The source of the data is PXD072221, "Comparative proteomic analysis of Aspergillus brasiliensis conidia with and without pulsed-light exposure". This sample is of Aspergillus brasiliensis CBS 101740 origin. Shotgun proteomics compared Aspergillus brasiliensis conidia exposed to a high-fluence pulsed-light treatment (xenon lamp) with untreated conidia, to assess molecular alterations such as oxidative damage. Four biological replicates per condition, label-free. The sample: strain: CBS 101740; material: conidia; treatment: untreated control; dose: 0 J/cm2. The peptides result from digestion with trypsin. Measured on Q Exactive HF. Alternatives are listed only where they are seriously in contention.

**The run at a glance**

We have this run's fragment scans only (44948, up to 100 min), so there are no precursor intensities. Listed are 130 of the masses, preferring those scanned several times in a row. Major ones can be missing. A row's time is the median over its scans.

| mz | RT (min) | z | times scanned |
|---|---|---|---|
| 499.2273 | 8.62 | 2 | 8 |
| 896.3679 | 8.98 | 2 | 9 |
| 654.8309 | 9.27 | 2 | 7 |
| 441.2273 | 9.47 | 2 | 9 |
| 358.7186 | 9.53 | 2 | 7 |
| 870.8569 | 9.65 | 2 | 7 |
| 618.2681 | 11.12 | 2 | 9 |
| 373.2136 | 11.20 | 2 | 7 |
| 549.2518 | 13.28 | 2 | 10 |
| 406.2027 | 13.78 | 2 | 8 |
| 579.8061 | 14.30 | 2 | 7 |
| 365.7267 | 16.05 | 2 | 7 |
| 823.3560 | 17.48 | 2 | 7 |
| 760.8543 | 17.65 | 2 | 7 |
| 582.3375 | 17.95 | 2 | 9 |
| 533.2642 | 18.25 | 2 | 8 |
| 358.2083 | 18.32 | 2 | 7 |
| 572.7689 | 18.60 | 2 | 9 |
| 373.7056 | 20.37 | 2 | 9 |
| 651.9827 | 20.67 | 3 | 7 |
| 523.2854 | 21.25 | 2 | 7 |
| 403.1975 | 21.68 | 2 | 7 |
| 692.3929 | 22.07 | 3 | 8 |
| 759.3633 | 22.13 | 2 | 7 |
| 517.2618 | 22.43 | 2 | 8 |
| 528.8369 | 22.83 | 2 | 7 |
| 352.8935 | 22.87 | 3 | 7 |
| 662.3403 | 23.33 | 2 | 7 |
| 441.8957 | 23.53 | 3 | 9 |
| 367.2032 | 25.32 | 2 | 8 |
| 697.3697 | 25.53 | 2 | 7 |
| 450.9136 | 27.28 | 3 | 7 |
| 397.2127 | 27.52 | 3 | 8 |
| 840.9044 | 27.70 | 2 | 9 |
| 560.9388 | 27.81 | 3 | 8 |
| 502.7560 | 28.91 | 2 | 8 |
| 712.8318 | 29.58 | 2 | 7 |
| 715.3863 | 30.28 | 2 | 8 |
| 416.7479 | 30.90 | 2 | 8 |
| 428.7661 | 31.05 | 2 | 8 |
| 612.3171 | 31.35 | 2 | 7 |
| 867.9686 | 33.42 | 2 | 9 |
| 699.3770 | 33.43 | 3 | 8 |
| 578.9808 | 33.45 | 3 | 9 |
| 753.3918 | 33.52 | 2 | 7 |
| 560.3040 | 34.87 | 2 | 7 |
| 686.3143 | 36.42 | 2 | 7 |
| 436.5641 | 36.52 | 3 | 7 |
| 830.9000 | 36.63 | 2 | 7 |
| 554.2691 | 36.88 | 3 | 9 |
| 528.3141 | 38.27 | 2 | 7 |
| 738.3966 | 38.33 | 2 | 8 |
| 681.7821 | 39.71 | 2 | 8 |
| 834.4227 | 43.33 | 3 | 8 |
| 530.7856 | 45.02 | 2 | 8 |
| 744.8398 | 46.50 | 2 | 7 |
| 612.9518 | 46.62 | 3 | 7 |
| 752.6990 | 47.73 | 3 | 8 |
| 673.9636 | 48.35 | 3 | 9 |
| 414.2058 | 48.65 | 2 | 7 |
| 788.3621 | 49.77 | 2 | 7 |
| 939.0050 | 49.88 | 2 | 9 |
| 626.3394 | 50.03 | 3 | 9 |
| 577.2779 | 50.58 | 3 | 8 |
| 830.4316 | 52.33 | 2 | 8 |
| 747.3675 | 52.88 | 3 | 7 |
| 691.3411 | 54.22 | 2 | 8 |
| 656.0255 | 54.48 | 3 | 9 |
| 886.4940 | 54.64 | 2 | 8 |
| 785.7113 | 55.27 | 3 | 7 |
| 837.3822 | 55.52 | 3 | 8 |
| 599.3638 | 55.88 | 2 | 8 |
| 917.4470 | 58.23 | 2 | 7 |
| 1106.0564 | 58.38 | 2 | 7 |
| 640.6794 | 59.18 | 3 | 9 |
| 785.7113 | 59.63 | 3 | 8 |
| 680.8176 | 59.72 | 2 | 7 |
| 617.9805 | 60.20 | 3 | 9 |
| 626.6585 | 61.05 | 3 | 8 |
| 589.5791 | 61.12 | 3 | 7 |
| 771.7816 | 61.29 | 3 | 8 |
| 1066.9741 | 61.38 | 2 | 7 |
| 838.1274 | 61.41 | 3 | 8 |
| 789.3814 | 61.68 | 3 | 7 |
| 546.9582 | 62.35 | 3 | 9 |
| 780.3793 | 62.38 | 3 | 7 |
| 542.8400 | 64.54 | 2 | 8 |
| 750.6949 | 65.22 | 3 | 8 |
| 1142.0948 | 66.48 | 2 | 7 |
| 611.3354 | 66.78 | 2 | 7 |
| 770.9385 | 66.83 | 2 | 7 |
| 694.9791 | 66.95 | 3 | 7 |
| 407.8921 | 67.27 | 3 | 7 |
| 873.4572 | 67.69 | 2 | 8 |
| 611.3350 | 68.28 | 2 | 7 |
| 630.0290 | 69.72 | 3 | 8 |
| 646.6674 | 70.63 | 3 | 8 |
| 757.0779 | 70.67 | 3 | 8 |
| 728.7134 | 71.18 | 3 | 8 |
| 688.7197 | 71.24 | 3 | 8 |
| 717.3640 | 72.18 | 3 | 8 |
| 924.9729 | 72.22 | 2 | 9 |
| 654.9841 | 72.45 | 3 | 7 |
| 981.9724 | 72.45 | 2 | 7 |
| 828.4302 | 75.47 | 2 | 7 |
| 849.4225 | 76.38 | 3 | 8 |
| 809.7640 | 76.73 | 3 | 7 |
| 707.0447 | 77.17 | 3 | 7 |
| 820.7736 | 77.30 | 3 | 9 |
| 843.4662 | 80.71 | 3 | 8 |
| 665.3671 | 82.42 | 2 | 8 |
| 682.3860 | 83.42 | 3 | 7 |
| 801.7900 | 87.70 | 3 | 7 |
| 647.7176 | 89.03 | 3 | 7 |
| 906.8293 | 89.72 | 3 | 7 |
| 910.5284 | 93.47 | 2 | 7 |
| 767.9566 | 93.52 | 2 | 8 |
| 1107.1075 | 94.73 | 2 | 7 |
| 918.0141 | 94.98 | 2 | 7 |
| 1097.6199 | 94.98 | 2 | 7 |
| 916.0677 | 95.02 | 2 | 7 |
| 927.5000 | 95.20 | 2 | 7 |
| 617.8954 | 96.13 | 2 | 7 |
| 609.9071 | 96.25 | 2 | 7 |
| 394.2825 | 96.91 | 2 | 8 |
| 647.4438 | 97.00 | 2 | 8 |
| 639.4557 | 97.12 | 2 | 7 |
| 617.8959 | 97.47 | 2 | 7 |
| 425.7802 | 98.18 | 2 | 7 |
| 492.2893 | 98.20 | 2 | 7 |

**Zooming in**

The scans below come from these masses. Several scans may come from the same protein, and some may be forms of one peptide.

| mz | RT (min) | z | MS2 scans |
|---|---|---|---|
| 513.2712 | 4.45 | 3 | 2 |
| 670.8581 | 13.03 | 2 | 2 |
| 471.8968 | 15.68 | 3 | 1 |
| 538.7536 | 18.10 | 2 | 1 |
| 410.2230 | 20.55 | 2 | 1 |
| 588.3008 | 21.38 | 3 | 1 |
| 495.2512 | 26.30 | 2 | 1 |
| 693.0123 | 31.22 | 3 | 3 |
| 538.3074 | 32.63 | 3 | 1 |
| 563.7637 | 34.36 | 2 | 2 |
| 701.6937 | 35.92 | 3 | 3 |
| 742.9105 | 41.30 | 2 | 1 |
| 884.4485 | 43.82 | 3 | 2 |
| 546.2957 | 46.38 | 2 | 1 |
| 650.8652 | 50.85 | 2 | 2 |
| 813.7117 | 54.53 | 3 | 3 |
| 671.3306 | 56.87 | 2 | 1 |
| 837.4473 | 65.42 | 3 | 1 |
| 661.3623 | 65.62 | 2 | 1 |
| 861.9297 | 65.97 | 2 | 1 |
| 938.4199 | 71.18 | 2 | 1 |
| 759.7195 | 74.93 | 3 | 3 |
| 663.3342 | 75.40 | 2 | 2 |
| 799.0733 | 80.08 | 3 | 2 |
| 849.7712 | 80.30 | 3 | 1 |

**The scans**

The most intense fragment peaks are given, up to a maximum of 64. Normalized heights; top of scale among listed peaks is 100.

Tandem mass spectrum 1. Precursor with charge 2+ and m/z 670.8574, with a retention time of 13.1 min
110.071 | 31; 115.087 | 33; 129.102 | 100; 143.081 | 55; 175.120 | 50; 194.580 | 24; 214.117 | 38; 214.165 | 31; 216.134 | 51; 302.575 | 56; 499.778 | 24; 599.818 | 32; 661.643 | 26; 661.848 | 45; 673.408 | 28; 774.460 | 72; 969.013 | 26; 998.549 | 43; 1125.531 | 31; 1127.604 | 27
Peaks accounted for:
  175.120 y1
  673.408 y5
  774.460 y6
  998.549 y8
  499.778 y8++
  599.818 y10++
  143.081 b2
  214.117 b3
  115.087 a2
  661.848 precursor-H2O++
  110.071 immonium H
Peptide: AAAESHTWALKR - 0.99

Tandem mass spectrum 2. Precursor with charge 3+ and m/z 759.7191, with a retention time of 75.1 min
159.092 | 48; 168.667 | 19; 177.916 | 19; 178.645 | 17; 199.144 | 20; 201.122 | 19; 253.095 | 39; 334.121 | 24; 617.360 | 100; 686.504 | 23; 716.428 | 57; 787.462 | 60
Peaks accounted for:
  617.360 y7
  716.428 y8
  787.462 y9
  334.121 b2
  159.092 immonium W
Peptide: WM[+15.9949]QSDIKDIEDLAVGSGGVIK - 0.60; anything else - 0.40

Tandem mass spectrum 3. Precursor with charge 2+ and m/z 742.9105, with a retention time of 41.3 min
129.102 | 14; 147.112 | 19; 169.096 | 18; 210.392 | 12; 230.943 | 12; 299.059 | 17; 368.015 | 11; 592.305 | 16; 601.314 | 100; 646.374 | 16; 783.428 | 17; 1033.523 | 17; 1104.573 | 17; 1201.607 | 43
Peaks accounted for:
  147.112 y1
  646.374 y6
  783.428 y7
  1033.523 y9
  1104.573 y10
  1201.607 y11
  601.314 y11++
  129.102 y1-H2O
  592.305 y11-H2O++
  169.096 PA internal
Peptide: LGLPASYHEGLTVK - 0.90

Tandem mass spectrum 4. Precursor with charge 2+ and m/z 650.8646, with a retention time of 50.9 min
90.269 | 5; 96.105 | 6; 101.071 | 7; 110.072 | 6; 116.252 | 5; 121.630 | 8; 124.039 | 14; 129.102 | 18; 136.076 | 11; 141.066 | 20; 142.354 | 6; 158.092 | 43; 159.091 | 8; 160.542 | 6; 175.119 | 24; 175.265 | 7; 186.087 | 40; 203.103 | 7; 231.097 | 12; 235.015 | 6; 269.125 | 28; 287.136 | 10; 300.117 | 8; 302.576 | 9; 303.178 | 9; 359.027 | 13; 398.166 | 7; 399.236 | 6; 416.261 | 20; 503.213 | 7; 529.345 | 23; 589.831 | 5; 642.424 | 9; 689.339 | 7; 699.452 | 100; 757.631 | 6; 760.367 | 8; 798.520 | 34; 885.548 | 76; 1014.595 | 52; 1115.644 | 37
Peaks accounted for:
  175.119 y1
  303.178 y2
  416.261 y3
  529.345 y4
  642.424 y5
  699.452 y6
  798.520 y7
  885.548 y8
  1014.595 y9
  1115.644 y10
  186.087 b2
  287.136 b3
  503.213 b5
  399.236 y3-NH3
  269.125 b3-H2O
  398.166 b4-H2O
  158.092 a2
  203.103 TE-CO internal
  231.097 TE internal
  101.071 immonium Q
Peptide: NATESVGLILQR - 0.99

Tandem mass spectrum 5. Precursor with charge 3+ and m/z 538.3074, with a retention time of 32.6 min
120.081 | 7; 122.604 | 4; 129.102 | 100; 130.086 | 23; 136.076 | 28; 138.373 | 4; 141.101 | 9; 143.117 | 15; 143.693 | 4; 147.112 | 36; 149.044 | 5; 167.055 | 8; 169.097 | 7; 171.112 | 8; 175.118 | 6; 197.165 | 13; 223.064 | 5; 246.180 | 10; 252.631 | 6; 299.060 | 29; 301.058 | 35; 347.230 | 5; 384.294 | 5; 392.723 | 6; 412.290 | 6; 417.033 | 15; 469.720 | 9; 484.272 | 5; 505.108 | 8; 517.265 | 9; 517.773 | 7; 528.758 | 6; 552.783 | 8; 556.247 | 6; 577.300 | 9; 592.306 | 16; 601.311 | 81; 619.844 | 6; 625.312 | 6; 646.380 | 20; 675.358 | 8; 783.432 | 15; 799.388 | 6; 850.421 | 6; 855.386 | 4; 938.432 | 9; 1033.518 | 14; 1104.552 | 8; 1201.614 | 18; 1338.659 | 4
Compared with scan 3, this peptide measures about 128.09 Da heavier. The peaks in common include that scan's y1, y6, y7, y9, y10, y11 and y11++.
Peaks accounted for:
  147.112 y1
  246.180 y2
  347.230 y3
  646.380 y6
  783.432 y7
  1033.518 y9
  517.265 y9++
  1104.552 y10
  552.783 y10++
  1201.614 y11
  601.311 y11++
  412.290 b4
  484.272 b9++
  577.300 b11++
  129.102 y1-H2O
  130.086 y1-NH3
  592.306 y11-H2O++
  141.101 b3-H2O++
  675.358 b13-H2O++
  384.294 a4
  143.117 LG-CO internal
  169.097 PA internal
  171.112 LG internal
  556.247 PASYH internal
  136.076 immonium Y
Peptide: KLGLPASYHEGLTVK - 0.99

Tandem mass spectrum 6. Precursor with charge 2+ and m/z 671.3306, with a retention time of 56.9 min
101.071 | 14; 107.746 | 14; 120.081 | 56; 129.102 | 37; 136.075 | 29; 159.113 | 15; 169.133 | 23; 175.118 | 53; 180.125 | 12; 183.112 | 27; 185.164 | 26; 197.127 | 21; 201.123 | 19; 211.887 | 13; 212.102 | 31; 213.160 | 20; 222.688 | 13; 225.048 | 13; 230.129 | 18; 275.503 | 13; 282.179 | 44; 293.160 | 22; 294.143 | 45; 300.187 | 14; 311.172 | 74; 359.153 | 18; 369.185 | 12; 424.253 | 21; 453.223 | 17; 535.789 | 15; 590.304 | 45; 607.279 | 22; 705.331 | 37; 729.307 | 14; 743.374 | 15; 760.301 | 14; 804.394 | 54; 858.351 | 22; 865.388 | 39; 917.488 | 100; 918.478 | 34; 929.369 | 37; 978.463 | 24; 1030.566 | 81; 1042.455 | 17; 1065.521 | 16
Peaks accounted for:
  175.118 y1
  453.223 y3
  729.307 y5
  858.351 y6
  929.369 y7
  1042.455 y8
  201.123 b2
  300.187 b3
  978.463 y8-CH4SO
  183.112 b2-H2O
  282.179 b3-H2O
  120.081 immonium F
Peptide: LSVIAEM[+15.9949]EFMR - 0.95
Likely interfering peptide: NPVILVDAC[+57.0215]AIR [z=2] - b2 212.102, b3 311.172, b4 424.253, y5 590.304, y6 705.331, y7 804.394, y9 1030.566

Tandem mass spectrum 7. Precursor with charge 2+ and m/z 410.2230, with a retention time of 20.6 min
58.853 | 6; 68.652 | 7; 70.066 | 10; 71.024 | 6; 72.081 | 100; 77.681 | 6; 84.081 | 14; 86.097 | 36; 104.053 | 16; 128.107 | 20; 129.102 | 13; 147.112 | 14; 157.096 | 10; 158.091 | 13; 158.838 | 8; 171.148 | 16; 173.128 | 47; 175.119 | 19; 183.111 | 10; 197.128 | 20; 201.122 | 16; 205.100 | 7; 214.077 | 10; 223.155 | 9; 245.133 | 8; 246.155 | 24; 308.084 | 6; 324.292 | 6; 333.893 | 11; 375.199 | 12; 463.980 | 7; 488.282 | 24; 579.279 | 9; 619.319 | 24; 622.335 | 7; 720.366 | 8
Peaks accounted for:
  175.119 y1
  246.155 y2
  375.199 y3
  488.282 y4
  619.319 y5
  720.366 y6
  201.122 b2
  158.091 y1-NH3
  183.111 b2-H2O
  173.128 a2
  245.133 MI internal
  72.081 immonium V
  86.097 immonium L/I
  104.053 immonium M
Peptide: VTMIEAR - 0.99

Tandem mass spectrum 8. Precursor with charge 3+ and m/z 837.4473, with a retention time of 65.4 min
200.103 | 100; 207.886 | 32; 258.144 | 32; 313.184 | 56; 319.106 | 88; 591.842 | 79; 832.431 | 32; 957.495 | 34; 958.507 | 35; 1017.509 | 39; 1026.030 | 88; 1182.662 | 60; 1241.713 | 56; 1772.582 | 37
Peaks accounted for:
  1182.662 y10
  591.842 y10++
  957.495 y16++
  200.103 b2
  313.184 b3
  1026.030 b17++
  258.144 y2-H2O
  1017.509 b17-NH3++
Peptide: AQLFHQLNNFDPIRINELAEK - 0.90

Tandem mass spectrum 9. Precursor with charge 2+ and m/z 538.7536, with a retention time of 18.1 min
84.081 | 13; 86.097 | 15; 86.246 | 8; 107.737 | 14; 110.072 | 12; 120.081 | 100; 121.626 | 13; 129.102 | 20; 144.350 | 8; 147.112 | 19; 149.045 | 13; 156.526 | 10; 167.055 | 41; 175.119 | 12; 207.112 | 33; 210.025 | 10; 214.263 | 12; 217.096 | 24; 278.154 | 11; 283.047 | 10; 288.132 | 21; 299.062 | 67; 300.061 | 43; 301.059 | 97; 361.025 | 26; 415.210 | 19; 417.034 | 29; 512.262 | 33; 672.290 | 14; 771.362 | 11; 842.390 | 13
Peaks accounted for:
  147.112 y1
  278.154 y2
  415.210 y3
  512.262 y4
  672.290 y5
  771.362 y6
  842.390 y7
  129.102 y1-H2O
  217.096 b2-H2O
  288.132 b3-H2O
  207.112 a2
  84.081 immonium K-NH3
  110.072 immonium H
  120.081 immonium F
Peptide: FSAVC[+57.0215]PHMK - 0.99

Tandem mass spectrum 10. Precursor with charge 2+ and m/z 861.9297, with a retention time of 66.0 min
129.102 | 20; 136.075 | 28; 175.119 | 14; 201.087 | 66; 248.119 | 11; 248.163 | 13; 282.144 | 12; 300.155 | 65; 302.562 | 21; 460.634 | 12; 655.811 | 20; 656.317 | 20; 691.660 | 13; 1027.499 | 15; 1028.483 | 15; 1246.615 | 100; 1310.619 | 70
Peaks accounted for:
  175.119 y1
  1027.499 y9
  1310.619 y11
  655.811 y11++
  201.087 b2
  300.155 b3
  1246.615 y11-CH4SO
  282.144 b3-H2O
  136.075 immonium Y
  656.317 y11++ 13C
Peptide: EAVIPWYVM[+15.9949]TSGPTR - 0.90

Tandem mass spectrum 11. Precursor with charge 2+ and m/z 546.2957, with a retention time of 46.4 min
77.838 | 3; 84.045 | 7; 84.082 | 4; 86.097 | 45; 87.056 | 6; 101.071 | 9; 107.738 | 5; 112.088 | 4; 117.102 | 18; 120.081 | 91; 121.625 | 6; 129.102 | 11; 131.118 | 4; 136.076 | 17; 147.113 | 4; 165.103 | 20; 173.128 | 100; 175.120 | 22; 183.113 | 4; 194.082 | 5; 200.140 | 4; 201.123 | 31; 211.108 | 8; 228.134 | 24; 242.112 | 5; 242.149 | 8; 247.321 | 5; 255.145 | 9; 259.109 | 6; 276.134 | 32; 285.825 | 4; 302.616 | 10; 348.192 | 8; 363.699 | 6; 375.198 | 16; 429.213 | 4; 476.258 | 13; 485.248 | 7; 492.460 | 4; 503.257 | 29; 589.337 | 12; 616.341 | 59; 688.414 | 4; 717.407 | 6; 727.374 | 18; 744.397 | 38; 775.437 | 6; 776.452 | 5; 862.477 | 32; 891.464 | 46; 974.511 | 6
Peaks accounted for:
  175.120 y1
  375.198 y3
  503.257 y4
  616.341 y5
  744.397 y6
  891.464 y7
  201.123 b2
  348.192 b3
  476.258 b4
  589.337 b5
  717.407 b6
  485.248 y4-H2O
  727.374 y6-NH3
  363.699 y6-H2O++
  183.113 b2-H2O
  173.128 a2
  242.149 QI internal
  276.134 FQ internal
  84.045 immonium E-H2O
  86.097 immonium L/I
  101.071 immonium Q
  112.088 immonium R-NH3
  120.081 immonium F
Peptide: SLFQIQAER - 0.99

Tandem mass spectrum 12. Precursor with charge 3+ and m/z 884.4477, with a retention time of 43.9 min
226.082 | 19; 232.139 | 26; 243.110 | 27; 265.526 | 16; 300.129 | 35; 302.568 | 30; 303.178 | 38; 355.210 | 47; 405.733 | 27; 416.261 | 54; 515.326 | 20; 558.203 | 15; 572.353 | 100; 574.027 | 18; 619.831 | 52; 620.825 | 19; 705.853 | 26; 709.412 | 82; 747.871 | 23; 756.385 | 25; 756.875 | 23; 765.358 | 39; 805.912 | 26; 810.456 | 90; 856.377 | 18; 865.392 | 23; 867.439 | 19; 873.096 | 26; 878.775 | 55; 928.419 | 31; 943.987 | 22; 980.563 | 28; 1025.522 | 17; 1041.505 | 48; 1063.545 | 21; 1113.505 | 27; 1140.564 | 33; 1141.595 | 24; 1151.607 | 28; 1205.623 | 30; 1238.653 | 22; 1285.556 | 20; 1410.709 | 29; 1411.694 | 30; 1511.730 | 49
Peaks accounted for:
  232.139 y2
  303.178 y3
  416.261 y4
  515.326 y5
  572.353 y6
  709.412 y7
  355.210 y7++
  810.456 y8
  405.733 y8++
  980.563 y10
  1151.607 y12
  1238.653 y13
  619.831 y13++
  1410.709 y15
  705.853 y15++
  1511.730 y16
  756.385 y16++
  805.912 y17++
  943.987 y19++
  243.110 b2
  300.129 b3
  765.358 b7
  928.419 b8
  1041.505 b9
  1140.564 b10
  747.871 y16-NH3++
  226.082 b2-NH3
  856.377 b17-NH3++
  878.775 precursor-NH3+++
Peptide: NQGLNHTYIVTGDSGNGLTHGVLAGR - 0.99

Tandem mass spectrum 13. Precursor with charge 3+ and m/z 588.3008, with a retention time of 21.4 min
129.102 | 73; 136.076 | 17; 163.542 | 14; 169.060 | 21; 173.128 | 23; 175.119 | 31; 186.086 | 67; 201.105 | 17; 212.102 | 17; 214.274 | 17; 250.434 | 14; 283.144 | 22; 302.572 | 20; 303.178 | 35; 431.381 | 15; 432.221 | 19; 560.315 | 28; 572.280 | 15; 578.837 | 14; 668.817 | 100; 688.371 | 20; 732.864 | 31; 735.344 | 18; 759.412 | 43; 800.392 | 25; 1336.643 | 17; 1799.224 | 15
Peaks accounted for:
  175.119 y1
  303.178 y2
  432.221 y3
  560.315 y4
  688.371 y5
  759.412 y6
  1336.643 y11
  668.817 y11++
  732.864 y12++
  186.086 b2
  169.060 b2-NH3
Peptide: ANLKPMDSFAQKEQR - 0.99

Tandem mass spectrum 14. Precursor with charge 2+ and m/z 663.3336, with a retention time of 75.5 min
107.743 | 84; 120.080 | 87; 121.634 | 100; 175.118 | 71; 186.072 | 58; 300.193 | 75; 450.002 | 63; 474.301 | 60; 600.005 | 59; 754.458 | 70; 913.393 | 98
Compared with scan 6, this peptide measures about 15.99 Da lighter. Shared peaks include scan 6's b3 and y1. Shifted by that mass: that scan's y7 to 913.393.
Peaks accounted for:
  175.118 y1
  913.393 y7
  300.193 b3
  120.080 immonium F
Peptide: LSVIAEMEFMR - 0.90

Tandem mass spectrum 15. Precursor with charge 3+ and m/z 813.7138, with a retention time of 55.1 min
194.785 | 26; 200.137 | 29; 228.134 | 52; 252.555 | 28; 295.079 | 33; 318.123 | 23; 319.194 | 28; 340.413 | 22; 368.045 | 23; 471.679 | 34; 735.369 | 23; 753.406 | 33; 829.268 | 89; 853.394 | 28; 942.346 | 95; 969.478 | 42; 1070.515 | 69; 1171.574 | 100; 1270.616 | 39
Peaks accounted for:
  319.194 y3
  753.406 y7
  969.478 y9
  1070.515 y10
  1171.574 y11
  295.079 b2
  829.268 b8
  942.346 b9
  200.137 y2-H2O
  228.134 VQ internal
Peptide: M[+15.9949]M[+15.9949]SSSESGLVQVTTTDGYTITAK - 0.90

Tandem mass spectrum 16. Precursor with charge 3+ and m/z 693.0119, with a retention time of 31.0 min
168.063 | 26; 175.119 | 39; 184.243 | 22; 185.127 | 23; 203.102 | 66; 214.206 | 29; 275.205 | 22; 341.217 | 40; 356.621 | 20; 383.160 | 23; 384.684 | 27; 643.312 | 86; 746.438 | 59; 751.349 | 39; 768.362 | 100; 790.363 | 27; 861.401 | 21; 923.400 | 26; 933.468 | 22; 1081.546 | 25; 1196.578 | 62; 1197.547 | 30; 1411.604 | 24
Peaks accounted for:
  275.205 y2
  746.438 y6
  1081.546 y9
  1196.578 y10
  383.160 b4
  768.362 b8
  384.684 b8++
  185.127 AL internal
Peptide: TSGHLSNALDDGYTEIQKK - 0.90

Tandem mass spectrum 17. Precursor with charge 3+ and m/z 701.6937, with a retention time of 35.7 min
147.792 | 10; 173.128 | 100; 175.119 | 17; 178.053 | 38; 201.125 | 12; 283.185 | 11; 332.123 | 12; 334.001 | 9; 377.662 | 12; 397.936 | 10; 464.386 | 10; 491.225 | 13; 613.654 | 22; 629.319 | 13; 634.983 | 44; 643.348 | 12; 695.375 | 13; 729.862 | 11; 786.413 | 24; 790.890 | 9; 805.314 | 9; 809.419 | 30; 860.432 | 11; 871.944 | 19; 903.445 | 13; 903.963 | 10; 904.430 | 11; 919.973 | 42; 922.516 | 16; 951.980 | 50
Peaks accounted for:
  175.119 y1
  695.375 y5
  809.419 y6
  922.516 y7
  729.862 y12++
  786.413 y13++
  903.445 y15++
  951.980 y16++
  634.983 y16+++
  201.125 b2
  919.973 y16-CH4SO++
  173.128 a2
  332.123 PSM[+15.9949] internal
Peptide: SLPSM[+15.9949]LGHDVQINTQYKR - 0.90

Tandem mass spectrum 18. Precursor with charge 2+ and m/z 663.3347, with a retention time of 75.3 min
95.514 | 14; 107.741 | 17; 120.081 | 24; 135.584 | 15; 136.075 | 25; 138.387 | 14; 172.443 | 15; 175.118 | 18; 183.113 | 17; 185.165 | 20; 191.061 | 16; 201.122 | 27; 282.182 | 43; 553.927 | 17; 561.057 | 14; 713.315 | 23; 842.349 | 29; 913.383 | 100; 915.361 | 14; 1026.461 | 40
Compared with scan 6, the neutral mass is about 15.99 Da lighter. Recurring here: scan 6's b2 and y1. Shifted by that mass: scan 6's y5 to 713.315, y6 to 842.349, y7 to 913.383, y8 to 1026.461.
Peaks accounted for:
  175.118 y1
  713.315 y5
  842.349 y6
  913.383 y7
  1026.461 y8
  201.122 b2
  183.113 b2-H2O
  282.182 b3-H2O
  120.081 immonium F
Peptide: LSVIAEMEFMR - 0.99

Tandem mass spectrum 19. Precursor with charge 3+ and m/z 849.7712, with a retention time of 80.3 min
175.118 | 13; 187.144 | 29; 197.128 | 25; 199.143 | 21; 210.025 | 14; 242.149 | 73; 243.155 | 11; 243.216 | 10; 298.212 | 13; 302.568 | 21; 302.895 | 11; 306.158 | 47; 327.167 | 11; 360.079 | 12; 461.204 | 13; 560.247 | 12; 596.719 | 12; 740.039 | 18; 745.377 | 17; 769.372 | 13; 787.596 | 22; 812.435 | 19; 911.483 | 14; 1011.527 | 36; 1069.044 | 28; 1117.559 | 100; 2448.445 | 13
Peaks accounted for:
  175.118 y1
  306.158 y2
  812.435 y14++
  1011.527 y19++
  1069.044 y20++
  1117.559 y21++
  242.149 b3
  298.212 LAL internal
Peptide: AAVAPDGNGGIYLALLTSGVREDMR selected as M+1 - 0.90

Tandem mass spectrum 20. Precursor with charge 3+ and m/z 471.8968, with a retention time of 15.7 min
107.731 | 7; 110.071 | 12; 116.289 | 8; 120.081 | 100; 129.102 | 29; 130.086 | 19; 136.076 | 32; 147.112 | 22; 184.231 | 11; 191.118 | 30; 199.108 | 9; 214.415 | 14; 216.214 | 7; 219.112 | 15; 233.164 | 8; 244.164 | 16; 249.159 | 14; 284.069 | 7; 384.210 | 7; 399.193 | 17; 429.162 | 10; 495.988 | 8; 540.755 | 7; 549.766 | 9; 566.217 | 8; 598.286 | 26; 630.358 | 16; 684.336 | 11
Peaks accounted for:
  147.112 y1
  630.358 y7
  384.210 y8++
  549.766 y11++
  598.286 y12++
  399.193 y12+++
  219.112 b2
  129.102 y1-H2O
  130.086 y1-NH3
  540.755 y11-H2O++
  191.118 a2
  429.162 PESD internal
  566.217 PESDH internal
  110.071 immonium H
  120.081 immonium F
Peptide: FAPESDHGANAGLK - 0.90

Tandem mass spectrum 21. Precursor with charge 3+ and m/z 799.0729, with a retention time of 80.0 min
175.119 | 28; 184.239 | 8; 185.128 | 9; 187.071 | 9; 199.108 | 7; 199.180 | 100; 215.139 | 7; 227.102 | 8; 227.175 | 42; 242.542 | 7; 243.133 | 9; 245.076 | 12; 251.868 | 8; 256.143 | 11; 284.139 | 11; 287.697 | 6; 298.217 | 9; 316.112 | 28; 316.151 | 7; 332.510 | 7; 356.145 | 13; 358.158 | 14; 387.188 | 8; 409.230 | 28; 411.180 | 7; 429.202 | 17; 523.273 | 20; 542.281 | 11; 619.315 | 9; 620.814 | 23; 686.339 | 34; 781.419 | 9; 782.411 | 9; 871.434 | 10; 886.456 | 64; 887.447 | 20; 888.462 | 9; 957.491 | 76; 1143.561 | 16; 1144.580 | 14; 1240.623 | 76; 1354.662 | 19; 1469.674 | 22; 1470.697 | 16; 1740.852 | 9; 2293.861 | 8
Peaks accounted for:
  175.119 y1
  409.230 y3
  523.273 y4
  686.339 y5
  886.456 y7
  957.491 y8
  1143.561 y9
  1240.623 y10
  620.814 y10++
  1354.662 y11
  1740.852 y15
  227.175 b2
  542.281 b5
  199.180 a2
  185.128 IA internal
  187.071 AD internal
  215.139 IT internal
  243.133 EI internal
  245.076 DE internal
  256.143 PW-CO internal
  284.139 PW internal
  316.112 ADE internal
  358.158 DEI internal
  387.188 TGID internal
Peptide: LIADEITGIDNPWASLYNPHR - 0.99

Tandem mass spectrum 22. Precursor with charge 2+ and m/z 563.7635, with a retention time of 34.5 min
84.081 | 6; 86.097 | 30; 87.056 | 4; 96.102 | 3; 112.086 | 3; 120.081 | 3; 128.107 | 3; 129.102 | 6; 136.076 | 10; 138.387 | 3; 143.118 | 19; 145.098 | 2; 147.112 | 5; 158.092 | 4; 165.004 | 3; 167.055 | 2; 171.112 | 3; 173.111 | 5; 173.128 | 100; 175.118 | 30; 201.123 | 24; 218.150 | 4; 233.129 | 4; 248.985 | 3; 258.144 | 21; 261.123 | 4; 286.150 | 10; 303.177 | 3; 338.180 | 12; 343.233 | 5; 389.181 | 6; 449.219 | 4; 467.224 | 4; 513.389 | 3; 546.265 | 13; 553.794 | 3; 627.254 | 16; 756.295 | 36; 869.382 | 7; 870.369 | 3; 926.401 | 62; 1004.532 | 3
Peaks accounted for:
  175.118 y1
  338.180 y2
  467.224 y3
  627.254 y4
  756.295 y5
  869.382 y6
  926.401 y7
  201.123 b2
  258.144 b3
  158.092 y1-NH3
  173.128 a2
  143.118 LG-CO internal
  171.112 LG internal
  86.097 immonium L/I
  112.086 immonium R-NH3
  136.076 immonium Y
Peptide: SLGIEC[+57.0215]EYR - 0.99

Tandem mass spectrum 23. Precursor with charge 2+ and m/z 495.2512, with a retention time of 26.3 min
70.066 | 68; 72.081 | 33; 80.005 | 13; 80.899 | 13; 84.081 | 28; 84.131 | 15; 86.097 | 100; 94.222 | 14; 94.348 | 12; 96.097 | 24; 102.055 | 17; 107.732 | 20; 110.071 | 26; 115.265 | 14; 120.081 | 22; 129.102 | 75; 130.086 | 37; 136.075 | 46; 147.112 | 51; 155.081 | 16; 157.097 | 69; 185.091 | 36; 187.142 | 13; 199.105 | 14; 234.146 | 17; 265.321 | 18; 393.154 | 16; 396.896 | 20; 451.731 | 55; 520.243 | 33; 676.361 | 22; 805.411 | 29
Peaks accounted for:
  147.112 y1
  676.361 y6
  805.411 y7
  451.731 y8++
  185.091 b2
  129.102 y1-H2O
  130.086 y1-NH3
  157.097 a2
  155.081 GP internal
  70.066 immonium P
  72.081 immonium V
  84.081 immonium K-NH3
  102.055 immonium E
  120.081 immonium F
Peptide: SPEEFGPVK - 0.98

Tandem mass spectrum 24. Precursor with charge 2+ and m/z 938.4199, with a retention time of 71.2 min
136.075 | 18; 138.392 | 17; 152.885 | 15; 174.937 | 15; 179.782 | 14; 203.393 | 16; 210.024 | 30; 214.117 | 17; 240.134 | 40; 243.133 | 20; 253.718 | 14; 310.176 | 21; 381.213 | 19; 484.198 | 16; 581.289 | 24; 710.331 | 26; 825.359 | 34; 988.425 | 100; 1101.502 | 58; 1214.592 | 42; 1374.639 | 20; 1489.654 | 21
Peaks accounted for:
  310.176 y2
  381.213 y3
  581.289 y5
  710.331 y6
  825.359 y7
  988.425 y8
  1101.502 y9
  1214.592 y10
  1374.639 y11
  1489.654 y12
  240.134 b3-H2O
  484.198 b5-H2O
  243.133 IE internal
  136.075 immonium Y
Peptide: GSIEDC[+57.0215]LLYDEAEAYK - 0.99

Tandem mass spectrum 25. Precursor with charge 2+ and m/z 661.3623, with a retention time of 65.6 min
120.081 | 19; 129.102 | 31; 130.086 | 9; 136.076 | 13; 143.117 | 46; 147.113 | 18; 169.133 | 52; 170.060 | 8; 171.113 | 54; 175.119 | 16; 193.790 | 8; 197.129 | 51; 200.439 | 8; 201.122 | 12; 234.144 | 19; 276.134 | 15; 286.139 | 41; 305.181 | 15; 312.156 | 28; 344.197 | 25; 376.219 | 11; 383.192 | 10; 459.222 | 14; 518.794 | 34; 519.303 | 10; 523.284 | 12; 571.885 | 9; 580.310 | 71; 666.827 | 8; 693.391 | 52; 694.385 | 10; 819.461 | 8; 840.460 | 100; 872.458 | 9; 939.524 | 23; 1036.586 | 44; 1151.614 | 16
Peaks accounted for:
  147.113 y1
  234.144 y2
  305.181 y3
  376.219 y4
  523.284 y5
  580.310 y6
  693.391 y7
  840.460 y8
  939.524 y9
  1036.586 y10
  518.794 y10++
  1151.614 y11
  171.113 b2
  286.139 b3
  383.192 b4
  129.102 y1-H2O
  130.086 y1-NH3
  143.117 a2
  169.133 PV-CO internal
  197.129 PV internal
  276.134 GFA internal
  312.156 DPV internal
  344.197 PVF internal
  459.222 DPVF internal
  120.081 immonium F
Peptide: VADPVFIGFAASK - 0.99

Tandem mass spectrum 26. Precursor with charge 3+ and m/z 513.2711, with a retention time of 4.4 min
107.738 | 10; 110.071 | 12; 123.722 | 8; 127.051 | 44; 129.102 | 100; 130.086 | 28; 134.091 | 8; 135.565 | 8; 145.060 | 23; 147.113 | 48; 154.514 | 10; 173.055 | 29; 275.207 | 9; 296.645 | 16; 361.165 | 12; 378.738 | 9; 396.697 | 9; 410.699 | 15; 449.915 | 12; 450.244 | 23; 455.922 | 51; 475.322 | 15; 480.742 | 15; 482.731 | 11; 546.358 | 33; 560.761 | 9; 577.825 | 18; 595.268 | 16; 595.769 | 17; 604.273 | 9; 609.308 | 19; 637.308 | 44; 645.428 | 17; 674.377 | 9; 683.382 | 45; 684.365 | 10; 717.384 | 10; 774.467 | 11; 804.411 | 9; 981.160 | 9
Peaks accounted for:
  147.113 y1
  275.207 y2
  475.322 y4
  546.358 y5
  645.428 y6
  774.467 y7
  577.825 y10++
  683.382 y12++
  455.922 y12+++
  173.055 b2
  129.102 y1-H2O
  130.086 y1-NH3
  378.738 y7-H2O++
  674.377 y12-H2O++
  145.060 a2
  110.071 immonium H
Peptide: GDPNHDKEVASLKK - 0.99

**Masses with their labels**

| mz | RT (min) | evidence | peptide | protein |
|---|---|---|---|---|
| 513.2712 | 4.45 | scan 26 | GDPNHDKEVASLKK | Rieske domain-containing protein (A0A1L9UKJ0) |
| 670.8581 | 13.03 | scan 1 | AAAESHTWALKR | Rieske domain-containing protein (A0A1L9UKJ0) |
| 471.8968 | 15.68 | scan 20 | FAPESDHGANAGLK | Peroxidase (A0A1L9UHG4) |
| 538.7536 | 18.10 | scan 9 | FSAVC[+57.0215]PHMK | Rieske domain-containing protein (A0A1L9UKJ0) |
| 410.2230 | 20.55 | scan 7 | VTMIEAR | Rieske domain-containing protein (A0A1L9UKJ0) |
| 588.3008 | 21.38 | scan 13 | ANLKPMDSFAQKEQR | Rieske domain-containing protein (A0A1L9UKJ0) |
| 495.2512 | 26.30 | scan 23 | SPEEFGPVK | CENP-V/GFA domain-containing protein (A0A1L9UVM2) |
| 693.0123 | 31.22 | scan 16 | TSGHLSNALDDGYTEIQKK | Rieske domain-containing protein (A0A1L9UKJ0) |
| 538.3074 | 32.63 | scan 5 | KLGLPASYHEGLTVK | Rieske domain-containing protein (A0A1L9UKJ0) |
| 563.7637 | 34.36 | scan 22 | SLGIEC[+57.0215]EYR | Rieske domain-containing protein (A0A1L9UKJ0) |
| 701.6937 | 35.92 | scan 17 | SLPSM[+15.9949]LGHDVQINTQYKR | Rieske domain-containing protein (A0A1L9UKJ0) |
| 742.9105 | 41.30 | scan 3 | LGLPASYHEGLTVK | Rieske domain-containing protein (A0A1L9UKJ0) |
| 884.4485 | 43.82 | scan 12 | NQGLNHTYIVTGDSGNGLTHGVLAGR | Rieske domain-containing protein (A0A1L9UKJ0) |
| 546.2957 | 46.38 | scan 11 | SLFQIQAER | UDP-N-acetylglucosamine diphosphorylase (A0A1L9U4I9) |
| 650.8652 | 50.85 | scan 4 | NATESVGLILQR | UDP-N-acetylglucosamine diphosphorylase (A0A1L9U4I9) |
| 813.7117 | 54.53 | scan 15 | M[+15.9949]M[+15.9949]SSSESGLVQVTTTDGYTITAK | Rieske domain-containing protein (A0A1L9UKJ0) |
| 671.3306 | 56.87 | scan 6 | LSVIAEM[+15.9949]EFMR | Rieske domain-containing protein (A0A1L9UKJ0) |
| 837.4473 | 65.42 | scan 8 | AQLFHQLNNFDPIRINELAEK | UDP-N-acetylglucosamine diphosphorylase (A0A1L9U4I9) |
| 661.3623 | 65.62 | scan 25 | VADPVFIGFAASK | UDP-N-acetylglucosamine diphosphorylase (A0A1L9U4I9) |
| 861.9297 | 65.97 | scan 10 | EAVIPWYVM[+15.9949]TSGPTR | UDP-N-acetylglucosamine diphosphorylase (A0A1L9U4I9) |
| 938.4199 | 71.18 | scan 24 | GSIEDC[+57.0215]LLYDEAEAYK | Rieske domain-containing protein (A0A1L9UKJ0) |
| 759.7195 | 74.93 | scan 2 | WM[+15.9949]QSDIKDIEDLAVGSGGVIK (uncertain) | Rieske domain-containing protein (A0A1L9UKJ0), if the peptide is right |
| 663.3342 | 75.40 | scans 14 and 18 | LSVIAEMEFMR | Rieske domain-containing protein (A0A1L9UKJ0) |
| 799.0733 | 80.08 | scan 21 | LIADEITGIDNPWASLYNPHR | Rieske domain-containing protein (A0A1L9UKJ0) |
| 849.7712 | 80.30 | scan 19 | AAVAPDGNGGIYLALLTSGVREDMR selected as M+1 | UDP-N-acetylglucosamine diphosphorylase (A0A1L9U4I9) |

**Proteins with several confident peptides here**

- Scans 1, 3, 5, 6, 7, 9, 12, 13, 14, 15, 16, 17, 18, 21, 22, 24 and 26: 15 peptides of Rieske domain-containing protein (ASPBRDRAFT_43625, A0A1L9UKJ0). These scans cover residues 64-70, 80-98, 106-117, 124-132, 145-158, 165-179, 226-248, 261-271, 282-297, 367-413, 420-437, 478-486 and 520-534 of its 539 residues. Scan 2 may belong here too.
- Scans 4, 8, 10, 11, 19 and 25: 6 peptides of UDP-N-acetylglucosamine diphosphorylase (ASPBRDRAFT_48891, A0A1L9U4I9). These scans cover residues 58-78, 158-166, 181-195, 240-264, 283-295 and 308-319 of its 507 residues.